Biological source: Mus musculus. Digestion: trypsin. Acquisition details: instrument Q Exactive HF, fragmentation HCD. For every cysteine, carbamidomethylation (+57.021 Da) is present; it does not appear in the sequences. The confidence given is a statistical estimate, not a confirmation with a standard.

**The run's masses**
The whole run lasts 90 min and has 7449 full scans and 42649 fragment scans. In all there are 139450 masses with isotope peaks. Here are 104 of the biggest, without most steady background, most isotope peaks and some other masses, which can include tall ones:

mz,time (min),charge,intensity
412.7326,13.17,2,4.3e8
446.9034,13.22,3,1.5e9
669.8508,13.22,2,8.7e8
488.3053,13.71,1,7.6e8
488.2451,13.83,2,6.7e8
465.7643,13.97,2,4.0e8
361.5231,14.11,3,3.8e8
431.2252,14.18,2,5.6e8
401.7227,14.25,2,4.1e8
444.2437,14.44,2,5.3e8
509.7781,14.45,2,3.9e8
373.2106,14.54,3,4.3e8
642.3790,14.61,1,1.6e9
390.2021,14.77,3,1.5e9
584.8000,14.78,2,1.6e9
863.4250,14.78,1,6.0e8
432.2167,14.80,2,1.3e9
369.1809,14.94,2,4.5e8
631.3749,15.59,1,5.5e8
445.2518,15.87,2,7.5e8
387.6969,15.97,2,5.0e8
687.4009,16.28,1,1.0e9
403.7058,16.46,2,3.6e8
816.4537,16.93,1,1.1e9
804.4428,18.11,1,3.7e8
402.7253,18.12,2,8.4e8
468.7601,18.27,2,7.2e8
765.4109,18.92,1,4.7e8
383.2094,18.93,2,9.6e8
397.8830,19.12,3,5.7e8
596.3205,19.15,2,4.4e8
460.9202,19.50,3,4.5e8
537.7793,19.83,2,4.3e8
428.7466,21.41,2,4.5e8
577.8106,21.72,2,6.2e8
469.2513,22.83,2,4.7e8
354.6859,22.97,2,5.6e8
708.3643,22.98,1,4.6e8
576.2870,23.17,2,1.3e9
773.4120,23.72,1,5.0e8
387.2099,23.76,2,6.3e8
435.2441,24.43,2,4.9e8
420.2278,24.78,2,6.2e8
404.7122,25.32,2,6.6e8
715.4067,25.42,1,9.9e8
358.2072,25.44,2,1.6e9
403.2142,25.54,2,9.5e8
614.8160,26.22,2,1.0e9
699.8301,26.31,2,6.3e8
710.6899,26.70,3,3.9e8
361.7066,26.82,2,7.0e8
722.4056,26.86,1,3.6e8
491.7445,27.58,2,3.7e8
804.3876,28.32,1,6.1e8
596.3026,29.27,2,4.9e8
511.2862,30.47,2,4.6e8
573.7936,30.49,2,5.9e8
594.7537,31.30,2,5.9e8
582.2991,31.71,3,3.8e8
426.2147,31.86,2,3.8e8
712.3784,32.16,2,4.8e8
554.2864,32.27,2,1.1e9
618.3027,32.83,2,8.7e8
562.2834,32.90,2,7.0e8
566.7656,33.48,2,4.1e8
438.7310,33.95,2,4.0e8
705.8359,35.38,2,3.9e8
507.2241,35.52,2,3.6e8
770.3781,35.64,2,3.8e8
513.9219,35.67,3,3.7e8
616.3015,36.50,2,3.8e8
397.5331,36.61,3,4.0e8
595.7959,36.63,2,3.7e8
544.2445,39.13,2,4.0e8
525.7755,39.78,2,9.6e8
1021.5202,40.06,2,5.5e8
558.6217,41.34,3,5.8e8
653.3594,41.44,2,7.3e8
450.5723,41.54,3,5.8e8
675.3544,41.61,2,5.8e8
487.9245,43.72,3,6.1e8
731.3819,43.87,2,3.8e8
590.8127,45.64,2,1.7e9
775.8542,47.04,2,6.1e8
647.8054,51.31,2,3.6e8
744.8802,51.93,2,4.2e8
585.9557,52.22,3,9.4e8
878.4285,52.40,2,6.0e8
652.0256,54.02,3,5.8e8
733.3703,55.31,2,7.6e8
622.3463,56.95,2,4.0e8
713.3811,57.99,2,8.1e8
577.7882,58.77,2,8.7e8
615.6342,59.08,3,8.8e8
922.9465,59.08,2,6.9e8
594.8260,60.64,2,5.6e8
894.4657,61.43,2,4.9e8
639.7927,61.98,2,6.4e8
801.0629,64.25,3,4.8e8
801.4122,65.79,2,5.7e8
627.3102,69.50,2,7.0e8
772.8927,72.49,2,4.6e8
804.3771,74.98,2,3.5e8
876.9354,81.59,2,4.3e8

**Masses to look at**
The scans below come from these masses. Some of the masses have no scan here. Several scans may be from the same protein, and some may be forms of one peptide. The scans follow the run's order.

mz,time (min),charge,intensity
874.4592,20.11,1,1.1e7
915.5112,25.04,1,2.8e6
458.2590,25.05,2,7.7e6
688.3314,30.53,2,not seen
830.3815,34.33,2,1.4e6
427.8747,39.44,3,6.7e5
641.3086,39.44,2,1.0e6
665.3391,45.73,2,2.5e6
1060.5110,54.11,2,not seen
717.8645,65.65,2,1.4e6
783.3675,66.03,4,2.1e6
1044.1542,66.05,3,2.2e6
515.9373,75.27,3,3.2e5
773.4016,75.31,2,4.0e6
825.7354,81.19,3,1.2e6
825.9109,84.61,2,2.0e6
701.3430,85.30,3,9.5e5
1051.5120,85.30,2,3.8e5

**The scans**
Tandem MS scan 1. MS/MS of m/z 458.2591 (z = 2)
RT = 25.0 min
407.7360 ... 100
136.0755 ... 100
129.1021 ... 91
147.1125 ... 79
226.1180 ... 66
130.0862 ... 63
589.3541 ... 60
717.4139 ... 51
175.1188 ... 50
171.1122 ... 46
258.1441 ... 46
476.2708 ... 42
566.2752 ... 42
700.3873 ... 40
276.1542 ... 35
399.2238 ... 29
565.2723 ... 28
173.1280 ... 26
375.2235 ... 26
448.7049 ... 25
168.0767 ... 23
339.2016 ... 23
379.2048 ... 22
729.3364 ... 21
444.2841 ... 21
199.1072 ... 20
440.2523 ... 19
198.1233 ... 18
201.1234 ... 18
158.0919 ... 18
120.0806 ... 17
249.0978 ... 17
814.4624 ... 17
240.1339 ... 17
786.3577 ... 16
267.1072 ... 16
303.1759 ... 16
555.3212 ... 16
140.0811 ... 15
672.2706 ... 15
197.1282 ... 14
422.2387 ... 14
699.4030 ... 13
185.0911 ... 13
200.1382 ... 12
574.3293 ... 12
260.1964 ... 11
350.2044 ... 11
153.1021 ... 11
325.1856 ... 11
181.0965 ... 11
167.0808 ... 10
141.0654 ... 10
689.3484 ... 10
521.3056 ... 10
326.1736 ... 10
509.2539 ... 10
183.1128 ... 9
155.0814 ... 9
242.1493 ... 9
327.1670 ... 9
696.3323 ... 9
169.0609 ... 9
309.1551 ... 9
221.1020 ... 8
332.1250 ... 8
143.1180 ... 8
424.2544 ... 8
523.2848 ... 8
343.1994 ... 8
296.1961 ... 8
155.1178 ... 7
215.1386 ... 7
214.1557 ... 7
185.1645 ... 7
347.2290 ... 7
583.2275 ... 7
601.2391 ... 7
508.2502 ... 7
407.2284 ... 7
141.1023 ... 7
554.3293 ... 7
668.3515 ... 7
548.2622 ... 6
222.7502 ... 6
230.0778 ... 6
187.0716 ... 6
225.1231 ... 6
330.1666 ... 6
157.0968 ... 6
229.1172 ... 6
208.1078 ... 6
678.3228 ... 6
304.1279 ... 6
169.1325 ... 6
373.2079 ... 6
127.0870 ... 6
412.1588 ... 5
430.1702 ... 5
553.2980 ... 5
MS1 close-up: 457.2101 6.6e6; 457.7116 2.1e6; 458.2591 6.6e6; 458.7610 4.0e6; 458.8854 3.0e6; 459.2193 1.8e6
Peak identities:
ion	m/z
y1-H2O	129.1021
y1-NH3	130.0862
y1	147.1125
a2	171.1122
b2-H2O	181.0965
b2	199.1072
y2-H2O	258.1441
y2	276.1542
b3-H2O	309.1551
internal QLT-H2O	325.1856
b3	327.1670
internal TVE	330.1666
internal PQL	339.2016
internal QLT	343.1994
y6-H2O++	350.2044
y3	375.2235
y7-NH3++	399.2238
y7++	407.7360
b4-H2O	422.2387
b4	440.2523
y4	476.2708
b5-H2O	523.2848
y5	589.3541
y6-H2O	699.4030
y6-NH3	700.3873
y6	717.4139
y7	814.4624
Interpretation: TPQLTVEK
Chance of being right: 0.99
From: Neuroblastoma amplified sequence (Nbas, E9Q411)

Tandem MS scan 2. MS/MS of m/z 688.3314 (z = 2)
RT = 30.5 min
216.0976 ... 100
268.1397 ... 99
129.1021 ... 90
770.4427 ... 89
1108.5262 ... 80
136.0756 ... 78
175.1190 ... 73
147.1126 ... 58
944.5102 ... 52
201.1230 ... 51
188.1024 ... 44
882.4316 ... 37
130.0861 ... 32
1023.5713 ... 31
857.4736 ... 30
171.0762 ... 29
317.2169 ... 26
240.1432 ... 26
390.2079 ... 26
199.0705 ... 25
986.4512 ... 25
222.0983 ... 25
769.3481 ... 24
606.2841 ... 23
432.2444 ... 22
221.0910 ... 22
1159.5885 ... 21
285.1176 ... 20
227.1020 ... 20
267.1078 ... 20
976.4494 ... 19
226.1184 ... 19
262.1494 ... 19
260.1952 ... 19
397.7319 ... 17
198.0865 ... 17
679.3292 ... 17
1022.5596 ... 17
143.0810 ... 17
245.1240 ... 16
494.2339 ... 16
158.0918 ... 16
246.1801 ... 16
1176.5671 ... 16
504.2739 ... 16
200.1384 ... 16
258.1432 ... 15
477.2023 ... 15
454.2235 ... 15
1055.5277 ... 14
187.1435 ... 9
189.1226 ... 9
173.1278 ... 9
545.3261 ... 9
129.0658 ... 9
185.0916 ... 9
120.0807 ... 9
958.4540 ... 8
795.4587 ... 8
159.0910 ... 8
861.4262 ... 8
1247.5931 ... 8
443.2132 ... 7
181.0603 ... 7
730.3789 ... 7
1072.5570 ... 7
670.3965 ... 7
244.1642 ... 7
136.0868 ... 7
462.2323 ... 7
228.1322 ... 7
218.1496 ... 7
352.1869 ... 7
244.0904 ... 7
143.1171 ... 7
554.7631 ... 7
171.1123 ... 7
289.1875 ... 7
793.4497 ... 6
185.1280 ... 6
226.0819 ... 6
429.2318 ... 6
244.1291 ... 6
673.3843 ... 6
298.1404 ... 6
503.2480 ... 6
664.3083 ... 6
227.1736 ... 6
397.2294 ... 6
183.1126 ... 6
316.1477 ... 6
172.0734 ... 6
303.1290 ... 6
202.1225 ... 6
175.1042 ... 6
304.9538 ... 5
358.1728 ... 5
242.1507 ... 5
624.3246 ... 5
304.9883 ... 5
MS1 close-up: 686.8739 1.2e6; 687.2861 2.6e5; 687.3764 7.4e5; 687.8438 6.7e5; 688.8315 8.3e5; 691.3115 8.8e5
Peak identities:
ion	m/z
Imm-Y	136.0756
y1-NH3	158.0918
y1	175.1190
a2	240.1432
y2-NH3	245.1240
y2	262.1494
b2	268.1397
y3	390.2079
b4-NH3	477.2023
b4	494.2339
internal PELY	503.2480
y9++	554.7631
y5	606.2841
prec-H2O++	679.3292
y6	769.3481
y7	882.4316
a8	958.4540
b8	986.4512
y9	1108.5262
y10-NH3	1247.5931
Interpretation: [Gln->pyro-Glu]-QRPELYSEQSR
Chance of being right: 0.99
From: ATP-binding cassette sub-family C member 12 (Abcc12, Q80WJ6)

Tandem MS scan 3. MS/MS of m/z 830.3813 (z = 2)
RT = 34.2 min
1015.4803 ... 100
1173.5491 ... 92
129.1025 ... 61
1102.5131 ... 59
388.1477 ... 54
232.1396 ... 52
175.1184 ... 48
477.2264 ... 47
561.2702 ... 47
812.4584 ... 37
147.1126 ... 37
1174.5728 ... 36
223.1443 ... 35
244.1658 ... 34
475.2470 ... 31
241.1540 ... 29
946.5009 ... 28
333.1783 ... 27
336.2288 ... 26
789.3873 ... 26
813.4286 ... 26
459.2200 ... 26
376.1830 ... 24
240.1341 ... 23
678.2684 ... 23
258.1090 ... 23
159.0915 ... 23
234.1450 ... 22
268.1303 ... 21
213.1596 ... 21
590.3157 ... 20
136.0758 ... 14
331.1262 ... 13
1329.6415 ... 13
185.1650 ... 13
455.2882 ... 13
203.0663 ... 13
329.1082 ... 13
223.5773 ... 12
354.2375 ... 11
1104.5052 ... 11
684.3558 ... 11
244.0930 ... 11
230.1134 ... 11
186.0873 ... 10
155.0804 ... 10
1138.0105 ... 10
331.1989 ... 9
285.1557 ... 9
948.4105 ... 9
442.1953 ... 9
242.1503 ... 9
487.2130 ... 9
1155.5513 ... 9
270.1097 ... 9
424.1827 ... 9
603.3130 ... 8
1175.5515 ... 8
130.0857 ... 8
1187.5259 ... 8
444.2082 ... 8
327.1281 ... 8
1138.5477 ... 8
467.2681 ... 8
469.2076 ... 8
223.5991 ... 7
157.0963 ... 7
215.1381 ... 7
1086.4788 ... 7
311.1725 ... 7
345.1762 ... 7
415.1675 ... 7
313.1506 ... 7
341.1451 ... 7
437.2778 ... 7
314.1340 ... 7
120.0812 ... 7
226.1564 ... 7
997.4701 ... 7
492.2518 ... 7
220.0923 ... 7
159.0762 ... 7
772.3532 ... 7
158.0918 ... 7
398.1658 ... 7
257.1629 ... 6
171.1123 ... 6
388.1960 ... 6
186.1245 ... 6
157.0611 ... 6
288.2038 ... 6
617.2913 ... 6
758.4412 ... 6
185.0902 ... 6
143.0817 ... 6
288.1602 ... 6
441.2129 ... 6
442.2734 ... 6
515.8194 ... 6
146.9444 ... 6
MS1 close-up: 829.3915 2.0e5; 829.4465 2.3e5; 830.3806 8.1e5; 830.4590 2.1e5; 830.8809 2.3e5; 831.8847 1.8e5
Peak identities:
ion	m/z
y1-H2O	129.1025
y1-NH3	130.0857
y1	147.1126
Imm-W	159.0915
b2	203.0663
y2-H2O	226.1564
y2	244.1658
internal QGV	285.1557
internal SPE	314.1340
b3	331.1262
y3	331.1989
b4	388.1477
a5	459.2200
b5-H2O	469.2076
y5	475.2470
b5	487.2130
y6	603.3130
y7-NH3	772.3532
y7	789.3873
y9-H2O	997.4701
y9	1015.4803
y10	1102.5131
y11-H2O	1155.5513
y11	1173.5491
y13	1329.6415
Interpretation: SDQGVASPEWQSGSPK
Chance of being right: 0.99
From: ATP-binding cassette sub-family C member 12 (Abcc12, Q80WJ6)

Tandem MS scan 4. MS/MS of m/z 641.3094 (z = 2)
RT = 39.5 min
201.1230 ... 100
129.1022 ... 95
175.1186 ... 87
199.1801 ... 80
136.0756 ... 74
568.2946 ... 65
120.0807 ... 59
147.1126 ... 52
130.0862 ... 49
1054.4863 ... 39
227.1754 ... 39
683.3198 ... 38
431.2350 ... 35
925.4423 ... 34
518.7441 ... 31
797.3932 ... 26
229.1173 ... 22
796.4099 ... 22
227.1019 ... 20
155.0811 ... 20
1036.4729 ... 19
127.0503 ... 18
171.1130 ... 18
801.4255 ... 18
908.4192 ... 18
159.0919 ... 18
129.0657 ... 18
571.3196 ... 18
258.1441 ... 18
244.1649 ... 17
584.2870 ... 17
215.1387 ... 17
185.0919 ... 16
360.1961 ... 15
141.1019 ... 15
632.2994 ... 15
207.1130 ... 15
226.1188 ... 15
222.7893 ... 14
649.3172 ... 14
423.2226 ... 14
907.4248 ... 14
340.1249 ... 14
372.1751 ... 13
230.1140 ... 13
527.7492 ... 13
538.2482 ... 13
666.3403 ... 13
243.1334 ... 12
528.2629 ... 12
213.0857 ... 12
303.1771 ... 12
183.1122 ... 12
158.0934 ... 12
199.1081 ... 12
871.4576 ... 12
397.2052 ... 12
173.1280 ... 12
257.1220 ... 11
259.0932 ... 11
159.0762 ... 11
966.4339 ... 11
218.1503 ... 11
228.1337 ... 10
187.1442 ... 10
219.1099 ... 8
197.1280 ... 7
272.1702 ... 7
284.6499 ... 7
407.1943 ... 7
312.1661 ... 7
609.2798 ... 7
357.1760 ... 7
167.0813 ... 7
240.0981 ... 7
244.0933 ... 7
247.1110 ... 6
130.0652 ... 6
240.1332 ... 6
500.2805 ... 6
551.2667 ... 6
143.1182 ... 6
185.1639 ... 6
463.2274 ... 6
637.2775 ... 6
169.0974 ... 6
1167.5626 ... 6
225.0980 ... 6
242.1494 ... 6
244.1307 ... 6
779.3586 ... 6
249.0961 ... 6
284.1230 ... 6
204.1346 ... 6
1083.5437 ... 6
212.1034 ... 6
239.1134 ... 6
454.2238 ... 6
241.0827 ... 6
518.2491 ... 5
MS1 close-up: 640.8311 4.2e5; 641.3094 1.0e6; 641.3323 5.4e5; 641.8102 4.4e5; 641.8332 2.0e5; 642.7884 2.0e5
Peak identities:
ion	m/z
Imm-F	120.0807
y1-H2O	129.1022
y1-NH3	130.0862
y1	147.1126
a2	201.1230
b2	229.1173
y2-H2O	258.1441
b3	357.1760
y3	423.2226
y7-H2O++	454.2238
y7++	463.2274
y8-H2O++	518.2491
y8-NH3++	518.7441
y4	538.2482
prec-H2O++	632.2994
y5-NH3	649.3172
y5	666.3403
y6	797.3932
y7-H2O	907.4248
y7-NH3	908.4192
y7	925.4423
y8-NH3	1036.4729
Interpretation: DLQQMKDFEK
Chance of being right: 0.99
From: Neuroblastoma amplified sequence (Nbas, E9Q411)
Likely also present: LLEELDHAANR, charge 2, m/z 640.83; its peaks: y1 175.1186, b2 227.1754, y3 360.1961, y4 431.2350, y5 568.2946, y6 683.3198, y9 1054.4863

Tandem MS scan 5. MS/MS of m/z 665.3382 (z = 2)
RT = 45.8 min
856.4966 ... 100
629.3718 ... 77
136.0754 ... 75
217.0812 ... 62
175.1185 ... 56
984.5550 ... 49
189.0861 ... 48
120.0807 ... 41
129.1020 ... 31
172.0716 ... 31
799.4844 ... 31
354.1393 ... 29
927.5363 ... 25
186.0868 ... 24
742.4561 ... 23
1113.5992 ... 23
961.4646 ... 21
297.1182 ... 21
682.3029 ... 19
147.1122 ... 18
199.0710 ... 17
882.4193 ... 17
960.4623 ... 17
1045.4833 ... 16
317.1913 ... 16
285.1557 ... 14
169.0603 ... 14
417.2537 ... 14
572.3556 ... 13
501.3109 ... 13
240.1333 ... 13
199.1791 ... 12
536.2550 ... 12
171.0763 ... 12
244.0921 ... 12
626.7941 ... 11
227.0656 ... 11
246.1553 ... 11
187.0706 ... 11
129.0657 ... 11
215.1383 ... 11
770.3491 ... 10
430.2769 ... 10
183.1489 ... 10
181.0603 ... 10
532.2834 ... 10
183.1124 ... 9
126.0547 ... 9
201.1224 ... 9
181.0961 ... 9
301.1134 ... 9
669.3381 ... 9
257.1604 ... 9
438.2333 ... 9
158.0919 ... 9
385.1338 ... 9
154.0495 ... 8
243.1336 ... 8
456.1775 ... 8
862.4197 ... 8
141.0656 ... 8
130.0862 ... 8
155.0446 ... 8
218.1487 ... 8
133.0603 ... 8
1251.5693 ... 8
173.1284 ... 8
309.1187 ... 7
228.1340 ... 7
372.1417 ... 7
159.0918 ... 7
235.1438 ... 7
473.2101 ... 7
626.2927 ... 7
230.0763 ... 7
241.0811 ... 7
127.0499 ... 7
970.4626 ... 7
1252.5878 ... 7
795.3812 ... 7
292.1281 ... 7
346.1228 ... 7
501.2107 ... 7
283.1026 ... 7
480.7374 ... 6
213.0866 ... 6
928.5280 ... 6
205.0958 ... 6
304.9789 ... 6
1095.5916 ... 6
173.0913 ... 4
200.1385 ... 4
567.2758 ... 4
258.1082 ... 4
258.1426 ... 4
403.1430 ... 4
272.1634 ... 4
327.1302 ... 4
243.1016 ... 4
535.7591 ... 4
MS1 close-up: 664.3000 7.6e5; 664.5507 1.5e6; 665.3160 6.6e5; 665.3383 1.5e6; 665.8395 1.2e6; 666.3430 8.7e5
Peak identities:
ion	m/z
internal GA	129.0657
y1-NH3	158.0919
internal EG-H2O	169.0603
y1	175.1185
internal GAG	186.0868
internal EG	187.0706
a2	189.0861
b2-H2O	199.0710
b2	217.0812
internal GGL	228.1340
y2	246.1553
internal EGA	258.1082
internal GGLG	285.1557
y3	317.1913
b3	346.1228
b4-H2O	385.1338
b4	403.1430
y4	430.2769
y5	501.3109
y6	572.3556
y7	629.3718
y8	742.4561
y9	799.4844
y10	856.4966
y11	927.5363
y12	984.5550
y13-H2O	1095.5916
y13	1113.5992
Interpretation: SEEGAGGLGAALAAR
Chance of being right: 0.99
From: UPF3 regulator of nonsense transcripts homolog A (Yeast) (Upf3a, Q3ULJ3)

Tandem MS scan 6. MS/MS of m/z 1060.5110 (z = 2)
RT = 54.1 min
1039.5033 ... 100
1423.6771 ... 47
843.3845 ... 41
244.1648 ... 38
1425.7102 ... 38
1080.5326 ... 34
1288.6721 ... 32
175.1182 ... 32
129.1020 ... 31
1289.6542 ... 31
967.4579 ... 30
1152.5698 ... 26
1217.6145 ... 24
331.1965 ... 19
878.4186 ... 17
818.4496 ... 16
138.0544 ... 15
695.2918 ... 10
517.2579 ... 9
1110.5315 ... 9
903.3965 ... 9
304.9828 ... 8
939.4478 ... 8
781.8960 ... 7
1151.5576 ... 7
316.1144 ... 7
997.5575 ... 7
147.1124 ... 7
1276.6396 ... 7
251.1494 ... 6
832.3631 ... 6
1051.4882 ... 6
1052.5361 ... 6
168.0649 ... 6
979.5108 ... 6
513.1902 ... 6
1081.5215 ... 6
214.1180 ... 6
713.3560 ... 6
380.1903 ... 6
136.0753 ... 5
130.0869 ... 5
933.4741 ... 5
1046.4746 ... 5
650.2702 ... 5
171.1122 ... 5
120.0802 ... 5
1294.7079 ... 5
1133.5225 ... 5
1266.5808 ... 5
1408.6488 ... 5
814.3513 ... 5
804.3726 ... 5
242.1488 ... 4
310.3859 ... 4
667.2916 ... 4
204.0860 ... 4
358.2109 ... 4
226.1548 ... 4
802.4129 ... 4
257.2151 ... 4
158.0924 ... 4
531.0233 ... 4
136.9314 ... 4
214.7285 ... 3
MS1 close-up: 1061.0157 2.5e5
Peak identities:
ion	m/z
y1-NH3	158.0924
y1	175.1182
b3	316.1144
internal IEH	380.1903
b6	695.2918
y13++	713.3560
y14++	781.8960
b7-H2O	814.3513
y7	818.4496
b7	832.3631
b8	903.3965
y8	933.4741
prec-H2O++	1051.4882
y11	1217.6145
y12	1288.6721
y13	1425.7102
Interpretation: AEDIEHHAGQVDCALSLVR
Chance of being right: 0.90
From: Neuroblastoma amplified sequence (Nbas, E9Q411)

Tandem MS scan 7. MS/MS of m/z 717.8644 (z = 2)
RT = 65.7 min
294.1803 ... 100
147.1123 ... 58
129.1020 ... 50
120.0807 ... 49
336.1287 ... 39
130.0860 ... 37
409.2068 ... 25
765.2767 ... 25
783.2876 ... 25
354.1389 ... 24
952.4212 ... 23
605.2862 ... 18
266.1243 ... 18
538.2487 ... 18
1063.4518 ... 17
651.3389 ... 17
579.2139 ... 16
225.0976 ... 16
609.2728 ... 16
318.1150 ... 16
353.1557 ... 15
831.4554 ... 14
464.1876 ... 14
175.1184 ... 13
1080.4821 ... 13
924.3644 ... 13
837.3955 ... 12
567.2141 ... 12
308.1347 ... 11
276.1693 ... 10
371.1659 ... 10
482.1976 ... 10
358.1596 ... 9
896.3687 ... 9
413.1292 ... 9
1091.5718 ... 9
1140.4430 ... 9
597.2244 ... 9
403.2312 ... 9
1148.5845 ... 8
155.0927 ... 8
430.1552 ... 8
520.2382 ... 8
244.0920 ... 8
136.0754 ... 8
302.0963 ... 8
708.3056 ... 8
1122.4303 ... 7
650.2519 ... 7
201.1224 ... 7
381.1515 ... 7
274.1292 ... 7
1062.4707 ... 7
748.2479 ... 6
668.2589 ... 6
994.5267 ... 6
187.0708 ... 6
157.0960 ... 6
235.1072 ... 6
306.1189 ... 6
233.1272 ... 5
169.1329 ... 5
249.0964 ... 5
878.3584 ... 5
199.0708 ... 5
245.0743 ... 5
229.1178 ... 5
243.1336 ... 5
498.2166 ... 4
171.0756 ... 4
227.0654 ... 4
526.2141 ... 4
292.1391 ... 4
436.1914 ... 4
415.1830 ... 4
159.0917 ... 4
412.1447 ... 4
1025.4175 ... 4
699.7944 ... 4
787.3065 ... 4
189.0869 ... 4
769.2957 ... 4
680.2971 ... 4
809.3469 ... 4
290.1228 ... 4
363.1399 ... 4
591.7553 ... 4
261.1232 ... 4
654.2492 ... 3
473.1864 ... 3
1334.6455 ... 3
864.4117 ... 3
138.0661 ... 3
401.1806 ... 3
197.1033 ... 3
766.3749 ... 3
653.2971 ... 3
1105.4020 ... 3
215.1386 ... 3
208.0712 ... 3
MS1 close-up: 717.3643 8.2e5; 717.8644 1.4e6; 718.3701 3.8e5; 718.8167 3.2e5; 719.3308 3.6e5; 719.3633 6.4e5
Peak identities:
ion	m/z
a2	129.1020
Imm-Y	136.0754
b2	157.0960
y1	175.1184
y3	403.2312
y5	605.2862
y7	831.4554
y8	994.5267
y9	1091.5718
y10	1148.5845
y12	1334.6455
Interpretation: VGEGPYLISDLDR via the M+1 peak
Chance of being right: 0.90
From: ATP-binding cassette sub-family C member 12 (Abcc12, Q80WJ6)

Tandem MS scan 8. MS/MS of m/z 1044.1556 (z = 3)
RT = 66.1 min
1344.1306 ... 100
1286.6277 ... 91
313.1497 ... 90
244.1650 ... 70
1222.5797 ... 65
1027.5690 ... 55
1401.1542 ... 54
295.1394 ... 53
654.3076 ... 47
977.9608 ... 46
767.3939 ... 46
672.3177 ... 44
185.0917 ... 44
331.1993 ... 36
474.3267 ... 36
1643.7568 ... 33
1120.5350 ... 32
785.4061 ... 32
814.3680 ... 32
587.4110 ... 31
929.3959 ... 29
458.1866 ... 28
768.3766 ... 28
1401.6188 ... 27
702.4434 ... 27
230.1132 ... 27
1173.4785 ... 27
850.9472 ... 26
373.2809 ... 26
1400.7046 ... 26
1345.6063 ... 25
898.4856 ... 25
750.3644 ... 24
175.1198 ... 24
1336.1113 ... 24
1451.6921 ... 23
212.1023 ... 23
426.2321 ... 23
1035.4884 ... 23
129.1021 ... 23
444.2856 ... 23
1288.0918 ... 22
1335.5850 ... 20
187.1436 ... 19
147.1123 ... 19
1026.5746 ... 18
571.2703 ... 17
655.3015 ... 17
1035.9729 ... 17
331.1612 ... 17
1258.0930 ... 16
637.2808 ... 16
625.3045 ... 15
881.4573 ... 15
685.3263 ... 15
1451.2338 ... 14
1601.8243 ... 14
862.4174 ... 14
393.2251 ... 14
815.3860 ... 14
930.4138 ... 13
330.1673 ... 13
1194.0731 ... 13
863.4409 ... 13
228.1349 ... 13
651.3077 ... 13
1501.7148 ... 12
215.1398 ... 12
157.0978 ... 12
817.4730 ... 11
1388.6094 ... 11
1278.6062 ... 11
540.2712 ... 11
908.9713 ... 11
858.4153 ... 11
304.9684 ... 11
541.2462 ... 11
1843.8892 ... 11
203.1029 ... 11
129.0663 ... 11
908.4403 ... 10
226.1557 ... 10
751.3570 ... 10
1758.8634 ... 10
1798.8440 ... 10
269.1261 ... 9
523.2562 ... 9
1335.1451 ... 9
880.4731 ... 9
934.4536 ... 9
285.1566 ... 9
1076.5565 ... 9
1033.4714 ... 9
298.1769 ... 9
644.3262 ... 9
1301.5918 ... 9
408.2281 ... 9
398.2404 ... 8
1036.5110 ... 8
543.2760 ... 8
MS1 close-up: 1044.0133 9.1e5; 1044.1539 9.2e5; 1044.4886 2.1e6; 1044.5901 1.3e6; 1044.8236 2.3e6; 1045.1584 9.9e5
Peak identities:
ion	m/z
b2	129.0663
y1	175.1198
b3-H2O	212.1023
b3	230.1132
b4-H2O	313.1497
internal TID	330.1673
b4	331.1612
y3	393.2251
b5-H2O	426.2321
y5	685.3263
y12++	751.3570
y6	814.3680
b17++	815.3860
b18-NH3++	863.4409
y7	929.3959
b11-H2O	930.4138
y16++	977.9608
y17++	1035.4884
y19++	1120.5350
y9	1173.4785
y20++	1194.0731
y21++	1222.5797
y22++	1258.0930
y24-NH3++	1335.5850
y24++	1344.1306
y11	1388.6094
y27++	1501.7148
y15	1798.8440
Interpretation: GATTIDGAGFGIDRPAELSKEDDEYEAFR
Chance of being right: 0.99
From: SURP and G-patch domain-containing protein 1 (Sugp1, Q8CH02)

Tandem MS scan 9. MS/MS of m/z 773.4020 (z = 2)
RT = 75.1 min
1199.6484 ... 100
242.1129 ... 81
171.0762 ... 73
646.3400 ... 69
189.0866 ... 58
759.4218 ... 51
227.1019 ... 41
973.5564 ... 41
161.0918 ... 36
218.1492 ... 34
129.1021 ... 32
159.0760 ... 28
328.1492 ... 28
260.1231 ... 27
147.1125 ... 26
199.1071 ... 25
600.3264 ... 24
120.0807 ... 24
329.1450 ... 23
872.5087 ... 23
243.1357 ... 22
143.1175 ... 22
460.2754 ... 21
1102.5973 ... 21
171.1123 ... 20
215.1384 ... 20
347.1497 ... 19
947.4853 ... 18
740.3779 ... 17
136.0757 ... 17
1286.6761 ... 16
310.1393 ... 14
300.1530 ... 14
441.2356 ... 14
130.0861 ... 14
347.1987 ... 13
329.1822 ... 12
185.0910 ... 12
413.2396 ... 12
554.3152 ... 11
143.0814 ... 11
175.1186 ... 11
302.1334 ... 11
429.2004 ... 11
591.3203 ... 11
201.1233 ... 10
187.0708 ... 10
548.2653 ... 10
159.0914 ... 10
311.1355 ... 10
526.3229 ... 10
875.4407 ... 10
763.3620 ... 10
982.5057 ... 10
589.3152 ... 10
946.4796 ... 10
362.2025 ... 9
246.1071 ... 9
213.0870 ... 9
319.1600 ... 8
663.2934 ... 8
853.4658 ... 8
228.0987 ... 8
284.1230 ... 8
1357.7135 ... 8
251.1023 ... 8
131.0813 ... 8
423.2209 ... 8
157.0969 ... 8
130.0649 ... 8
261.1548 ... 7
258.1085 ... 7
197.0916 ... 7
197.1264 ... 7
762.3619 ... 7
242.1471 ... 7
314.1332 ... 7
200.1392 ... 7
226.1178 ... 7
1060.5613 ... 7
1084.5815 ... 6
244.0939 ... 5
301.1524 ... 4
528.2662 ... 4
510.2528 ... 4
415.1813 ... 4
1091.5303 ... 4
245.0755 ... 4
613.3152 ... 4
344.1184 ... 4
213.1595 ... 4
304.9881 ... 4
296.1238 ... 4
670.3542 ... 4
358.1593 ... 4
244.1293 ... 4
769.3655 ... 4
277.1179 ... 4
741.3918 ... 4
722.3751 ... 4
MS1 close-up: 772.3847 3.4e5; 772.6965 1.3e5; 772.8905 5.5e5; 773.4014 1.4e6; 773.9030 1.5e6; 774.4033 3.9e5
Peak identities:
ion	m/z
y1-H2O	129.1021
y1-NH3	130.0861
internal SA-CO	131.0813
internal LG-CO	143.1175
y1	147.1125
internal SP-CO	157.0969
internal SA	159.0760
a2	161.0918
b2-H2O	171.0762
internal LG	171.1123
internal SP	185.0910
internal GE	187.0708
b2	189.0866
internal TL-H2O	197.1264
internal PE-CO	199.1071
y2-H2O	200.1392
y2-NH3	201.1233
internal TL	215.1384
y2	218.1492
internal PE	227.1019
internal SAS-H2O	228.0987
b3-H2O	242.1129
internal EI	243.1357
internal SAS	246.1071
b3	260.1231
internal SPE-H2O	296.1238
internal LGE	300.1530
internal PET-H2O	310.1393
internal SPE	314.1332
internal PET	328.1492
b4-H2O	329.1450
y3-H2O	329.1822
internal LLGE	413.2396
internal SPET	415.1813
internal PETL	441.2356
y4	460.2754
internal PETLL	554.3152
y5	589.3152
y11-H2O++	591.3203
y11++	600.3264
y6	646.3400
y13-H2O++	670.3542
y7	759.4218
b8-H2O	769.3655
y8	872.5087
y9	973.5564
y10-H2O	1084.5815
y10	1102.5973
y11	1199.6484
y12	1286.6761
y13	1357.7135
Interpretation: TSASPETLLGEIEAK
Chance of being right: 0.99
From: UPF3 regulator of nonsense transcripts homolog A (Yeast) (Upf3a, Q3ULJ3)

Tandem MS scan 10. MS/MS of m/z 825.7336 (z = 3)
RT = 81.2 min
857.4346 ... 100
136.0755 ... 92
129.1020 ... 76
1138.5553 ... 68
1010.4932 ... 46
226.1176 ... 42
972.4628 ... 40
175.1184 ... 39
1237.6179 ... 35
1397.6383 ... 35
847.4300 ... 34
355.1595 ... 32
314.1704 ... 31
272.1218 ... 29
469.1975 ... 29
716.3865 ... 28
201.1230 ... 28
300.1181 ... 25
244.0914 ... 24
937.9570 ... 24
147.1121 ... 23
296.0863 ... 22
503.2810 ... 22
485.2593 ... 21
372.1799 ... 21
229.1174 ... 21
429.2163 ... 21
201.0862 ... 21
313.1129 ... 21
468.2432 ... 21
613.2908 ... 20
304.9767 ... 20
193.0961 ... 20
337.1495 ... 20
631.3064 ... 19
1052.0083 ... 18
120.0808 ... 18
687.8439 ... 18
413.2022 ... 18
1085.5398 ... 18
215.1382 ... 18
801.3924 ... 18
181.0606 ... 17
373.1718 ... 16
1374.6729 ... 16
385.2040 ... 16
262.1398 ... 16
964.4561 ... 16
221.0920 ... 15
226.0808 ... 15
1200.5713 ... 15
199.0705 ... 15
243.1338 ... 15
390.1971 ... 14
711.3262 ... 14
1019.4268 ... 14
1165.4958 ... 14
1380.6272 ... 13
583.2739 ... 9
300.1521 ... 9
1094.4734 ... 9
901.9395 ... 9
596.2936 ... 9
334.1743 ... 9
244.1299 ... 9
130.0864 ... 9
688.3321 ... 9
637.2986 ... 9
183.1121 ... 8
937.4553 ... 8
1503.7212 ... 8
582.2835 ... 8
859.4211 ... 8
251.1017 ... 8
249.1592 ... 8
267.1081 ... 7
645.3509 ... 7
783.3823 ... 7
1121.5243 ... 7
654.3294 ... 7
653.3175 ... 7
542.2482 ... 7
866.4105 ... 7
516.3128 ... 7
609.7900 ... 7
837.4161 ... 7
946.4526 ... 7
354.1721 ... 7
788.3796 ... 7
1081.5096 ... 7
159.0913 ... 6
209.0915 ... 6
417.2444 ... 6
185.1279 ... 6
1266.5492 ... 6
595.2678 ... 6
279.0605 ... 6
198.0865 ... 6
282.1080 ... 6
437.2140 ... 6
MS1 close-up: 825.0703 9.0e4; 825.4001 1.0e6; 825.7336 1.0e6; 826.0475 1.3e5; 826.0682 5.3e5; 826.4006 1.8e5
Peak identities:
ion	m/z
Imm-Y	136.0755
y1	175.1184
b2-H2O	226.0808
b2	244.0914
internal DLA	300.1521
internal LAE	314.1704
b3-H2O	354.1721
b3-NH3	355.1595
y3	417.2444
internal VAEH	437.2140
b4-H2O	469.1975
y4	516.3128
b5-H2O	582.2835
b5-NH3	583.2739
b11-H2O++	609.7900
y5	645.3509
b6-H2O	653.3175
y11++	687.8439
y6	716.3865
y14++	837.4161
y7	847.4300
y15++	901.9395
y16++	937.4553
y16++ isotope	937.9570
y8	1010.4932
b10-H2O	1081.5096
y9-NH3	1121.5243
y9	1138.5553
y10	1237.6179
y11	1374.6729
y12	1503.7212
Interpretation: ENKDLAEVAEHVQYMAEVIER via the M+2 peak
Chance of being right: 0.90
From: Geminin (Gmnn, O88513)

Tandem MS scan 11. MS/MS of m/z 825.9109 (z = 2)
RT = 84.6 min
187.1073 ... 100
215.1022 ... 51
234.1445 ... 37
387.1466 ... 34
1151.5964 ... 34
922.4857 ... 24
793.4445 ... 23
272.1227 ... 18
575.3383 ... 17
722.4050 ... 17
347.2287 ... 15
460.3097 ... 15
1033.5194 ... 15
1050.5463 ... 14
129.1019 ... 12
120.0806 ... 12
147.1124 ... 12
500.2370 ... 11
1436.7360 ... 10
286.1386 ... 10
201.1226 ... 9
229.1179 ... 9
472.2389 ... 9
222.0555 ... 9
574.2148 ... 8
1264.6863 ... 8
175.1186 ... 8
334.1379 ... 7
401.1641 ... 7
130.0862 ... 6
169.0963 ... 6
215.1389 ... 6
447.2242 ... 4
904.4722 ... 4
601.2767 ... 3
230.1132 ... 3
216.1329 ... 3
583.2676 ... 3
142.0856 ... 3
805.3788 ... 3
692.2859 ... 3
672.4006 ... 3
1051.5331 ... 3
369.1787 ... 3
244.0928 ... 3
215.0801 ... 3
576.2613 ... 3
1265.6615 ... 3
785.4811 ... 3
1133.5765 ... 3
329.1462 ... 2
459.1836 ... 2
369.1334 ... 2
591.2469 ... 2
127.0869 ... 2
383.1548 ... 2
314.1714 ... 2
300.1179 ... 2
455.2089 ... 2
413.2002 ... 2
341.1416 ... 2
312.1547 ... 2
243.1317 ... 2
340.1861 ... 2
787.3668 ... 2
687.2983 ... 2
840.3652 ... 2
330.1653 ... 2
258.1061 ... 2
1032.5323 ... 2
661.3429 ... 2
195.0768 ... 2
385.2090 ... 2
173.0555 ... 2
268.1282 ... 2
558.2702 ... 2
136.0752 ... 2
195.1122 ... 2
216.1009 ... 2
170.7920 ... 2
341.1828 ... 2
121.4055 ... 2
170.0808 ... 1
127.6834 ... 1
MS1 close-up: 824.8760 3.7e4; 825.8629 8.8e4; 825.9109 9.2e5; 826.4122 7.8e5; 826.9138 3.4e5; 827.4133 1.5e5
Peak identities:
ion	m/z
Imm-F	120.0806
y1-H2O	129.1019
y1-NH3	130.0862
y1	147.1124
internal GD	173.0555
a2	187.1073
internal IS	201.1226
b2	215.1022
internal LT	215.1389
y2-H2O	216.1329
internal DL	229.1179
internal TQ	230.1132
y2	234.1445
internal QE	258.1061
b3	272.1227
internal GDL	286.1386
internal DLT-H2O	312.1547
internal QEA	329.1462
internal DLT	330.1653
internal AFD	334.1379
y3	347.2287
b4-H2O	369.1334
internal VGDL	385.2090
b4	387.1466
internal AFDL	447.2242
y4	460.3097
a5	472.2389
b5	500.2370
y5	575.3383
b6-H2O	583.2676
b6	601.2767
y6	722.4050
y7	793.4445
b8-H2O	840.3652
y8-H2O	904.4722
y8	922.4857
y9-H2O	1032.5323
y9-NH3	1033.5194
y9	1050.5463
y10-H2O	1133.5765
y10	1151.5964
y11	1264.6863
y13	1436.7360
Interpretation: DVGDLTQEAFDLISK
Chance of being right: 0.99
From: Geminin (Gmnn, O88513)

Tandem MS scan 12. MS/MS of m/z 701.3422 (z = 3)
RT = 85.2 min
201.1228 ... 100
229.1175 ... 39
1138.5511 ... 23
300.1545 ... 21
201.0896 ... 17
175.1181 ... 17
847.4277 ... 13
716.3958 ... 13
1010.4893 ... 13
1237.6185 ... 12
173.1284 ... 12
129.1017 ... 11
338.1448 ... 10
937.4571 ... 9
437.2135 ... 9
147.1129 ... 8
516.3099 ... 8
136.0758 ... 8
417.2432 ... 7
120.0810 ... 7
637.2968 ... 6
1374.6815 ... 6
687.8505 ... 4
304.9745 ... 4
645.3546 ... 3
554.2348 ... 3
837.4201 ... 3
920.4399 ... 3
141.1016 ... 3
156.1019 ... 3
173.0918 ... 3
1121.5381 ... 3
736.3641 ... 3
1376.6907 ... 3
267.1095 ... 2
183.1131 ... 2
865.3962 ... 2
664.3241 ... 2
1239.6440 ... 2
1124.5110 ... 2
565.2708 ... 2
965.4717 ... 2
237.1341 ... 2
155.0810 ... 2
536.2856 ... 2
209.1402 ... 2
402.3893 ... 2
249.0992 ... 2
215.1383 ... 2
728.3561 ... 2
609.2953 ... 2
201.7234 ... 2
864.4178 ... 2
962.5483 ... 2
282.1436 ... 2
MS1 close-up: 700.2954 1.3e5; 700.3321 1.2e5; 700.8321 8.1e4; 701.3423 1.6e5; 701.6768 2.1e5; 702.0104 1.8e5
Peak identities:
ion	m/z
Imm-Y	136.0758
y1	175.1181
a2	201.1228
internal HV-CO	209.1402
b2	229.1175
internal HV	237.1341
internal EH-H2O	249.0992
internal EH	267.1095
b3-H2O	282.1436
b3	300.1545
internal AEH	338.1448
y3	417.2432
internal VAEH	437.2135
y4	516.3099
y5	645.3546
y11++	687.8505
y6	716.3958
y14++	837.4201
y7	847.4277
b8	865.3962
y16++	937.4571
y8	1010.4893
y9-NH3	1121.5381
y9	1138.5511
y10	1237.6185
y11	1374.6815
Interpretation: DLAEVAEHVQYMAEVIER
Chance of being right: 0.99
From: Geminin (Gmnn, O88513)

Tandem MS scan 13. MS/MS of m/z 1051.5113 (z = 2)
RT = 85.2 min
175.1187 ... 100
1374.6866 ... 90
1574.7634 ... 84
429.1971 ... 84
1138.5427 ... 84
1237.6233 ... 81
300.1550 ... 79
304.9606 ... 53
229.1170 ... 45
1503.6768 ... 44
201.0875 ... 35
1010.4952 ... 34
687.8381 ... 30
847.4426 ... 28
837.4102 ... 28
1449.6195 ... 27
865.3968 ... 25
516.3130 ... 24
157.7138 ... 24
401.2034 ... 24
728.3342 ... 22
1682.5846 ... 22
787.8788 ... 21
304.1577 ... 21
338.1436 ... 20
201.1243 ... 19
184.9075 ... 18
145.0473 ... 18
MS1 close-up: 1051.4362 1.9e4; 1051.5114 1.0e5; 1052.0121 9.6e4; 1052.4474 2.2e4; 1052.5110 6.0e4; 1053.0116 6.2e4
Same neutral mass as scan 12, in a different charge state and at about the same time. The peaks in common include scan 12's y4, y7, y8, y9, y10, y11, y11++ and y14++.
Peak identities:
ion	m/z
y1	175.1187
internal AE	201.0875
a2	201.1243
b2	229.1170
b3	300.1550
y2	304.1577
internal AEH	338.1436
a4	401.2034
b4	429.1971
y4	516.3130
y11++	687.8381
b7	728.3342
y13++	787.8788
y14++	837.4102
y7	847.4426
b8	865.3968
y8	1010.4952
y9	1138.5427
y10	1237.6233
y11	1374.6866
y13	1574.7634
Interpretation: DLAEVAEHVQYMAEVIER
Chance of being right: 0.99
From: Geminin (Gmnn, O88513)

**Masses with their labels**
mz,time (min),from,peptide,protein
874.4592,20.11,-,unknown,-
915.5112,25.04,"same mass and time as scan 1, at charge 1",TPQLTVEK,Nbas
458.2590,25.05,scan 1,TPQLTVEK,Nbas
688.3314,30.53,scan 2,[Gln->pyro-Glu]-QRPELYSEQSR,Abcc12
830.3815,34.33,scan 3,SDQGVASPEWQSGSPK,Abcc12
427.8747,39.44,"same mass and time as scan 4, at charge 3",DLQQMKDFEK,Nbas
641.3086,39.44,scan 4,DLQQMKDFEK,Nbas
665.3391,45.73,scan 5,SEEGAGGLGAALAAR,Upf3a
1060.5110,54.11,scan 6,AEDIEHHAGQVDCALSLVR,Nbas
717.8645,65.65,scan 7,VGEGPYLISDLDR via the M+1 peak,Abcc12
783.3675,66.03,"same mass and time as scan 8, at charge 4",GATTIDGAGFGIDRPAELSKEDDEYEAFR,Sugp1
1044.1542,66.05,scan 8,GATTIDGAGFGIDRPAELSKEDDEYEAFR,Sugp1
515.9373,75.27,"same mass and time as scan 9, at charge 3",TSASPETLLGEIEAK,Upf3a
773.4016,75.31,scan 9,TSASPETLLGEIEAK,Upf3a
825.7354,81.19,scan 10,ENKDLAEVAEHVQYMAEVIER via the M+2 peak,Gmnn
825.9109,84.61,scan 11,DVGDLTQEAFDLISK,Gmnn
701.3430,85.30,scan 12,DLAEVAEHVQYMAEVIER,Gmnn
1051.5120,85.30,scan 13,DLAEVAEHVQYMAEVIER,Gmnn

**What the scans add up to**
- Scans 1, 4 and 6: 3 peptides of Neuroblastoma amplified sequence (Nbas, E9Q411). These scans cover residues 833-840, 849-867 and 904-913 of its 2356 residues.
- Scans 2, 3 and 7: 3 peptides of ATP-binding cassette sub-family C member 12 (Abcc12, Q80WJ6). These scans cover residues 2-14 and 468-494 of its 1366 residues.
- Scans 5 and 9: 2 peptides of UPF3 regulator of nonsense transcripts homolog A (Yeast) (Upf3a, Q3ULJ3). These scans cover residues 3-17 and 189-203 of its 422 residues.
- Scans 10, 11, 12 and 13: 3 peptides of Geminin (Gmnn, O88513). These scans cover residues 74-88 and 134-154 of its 206 residues.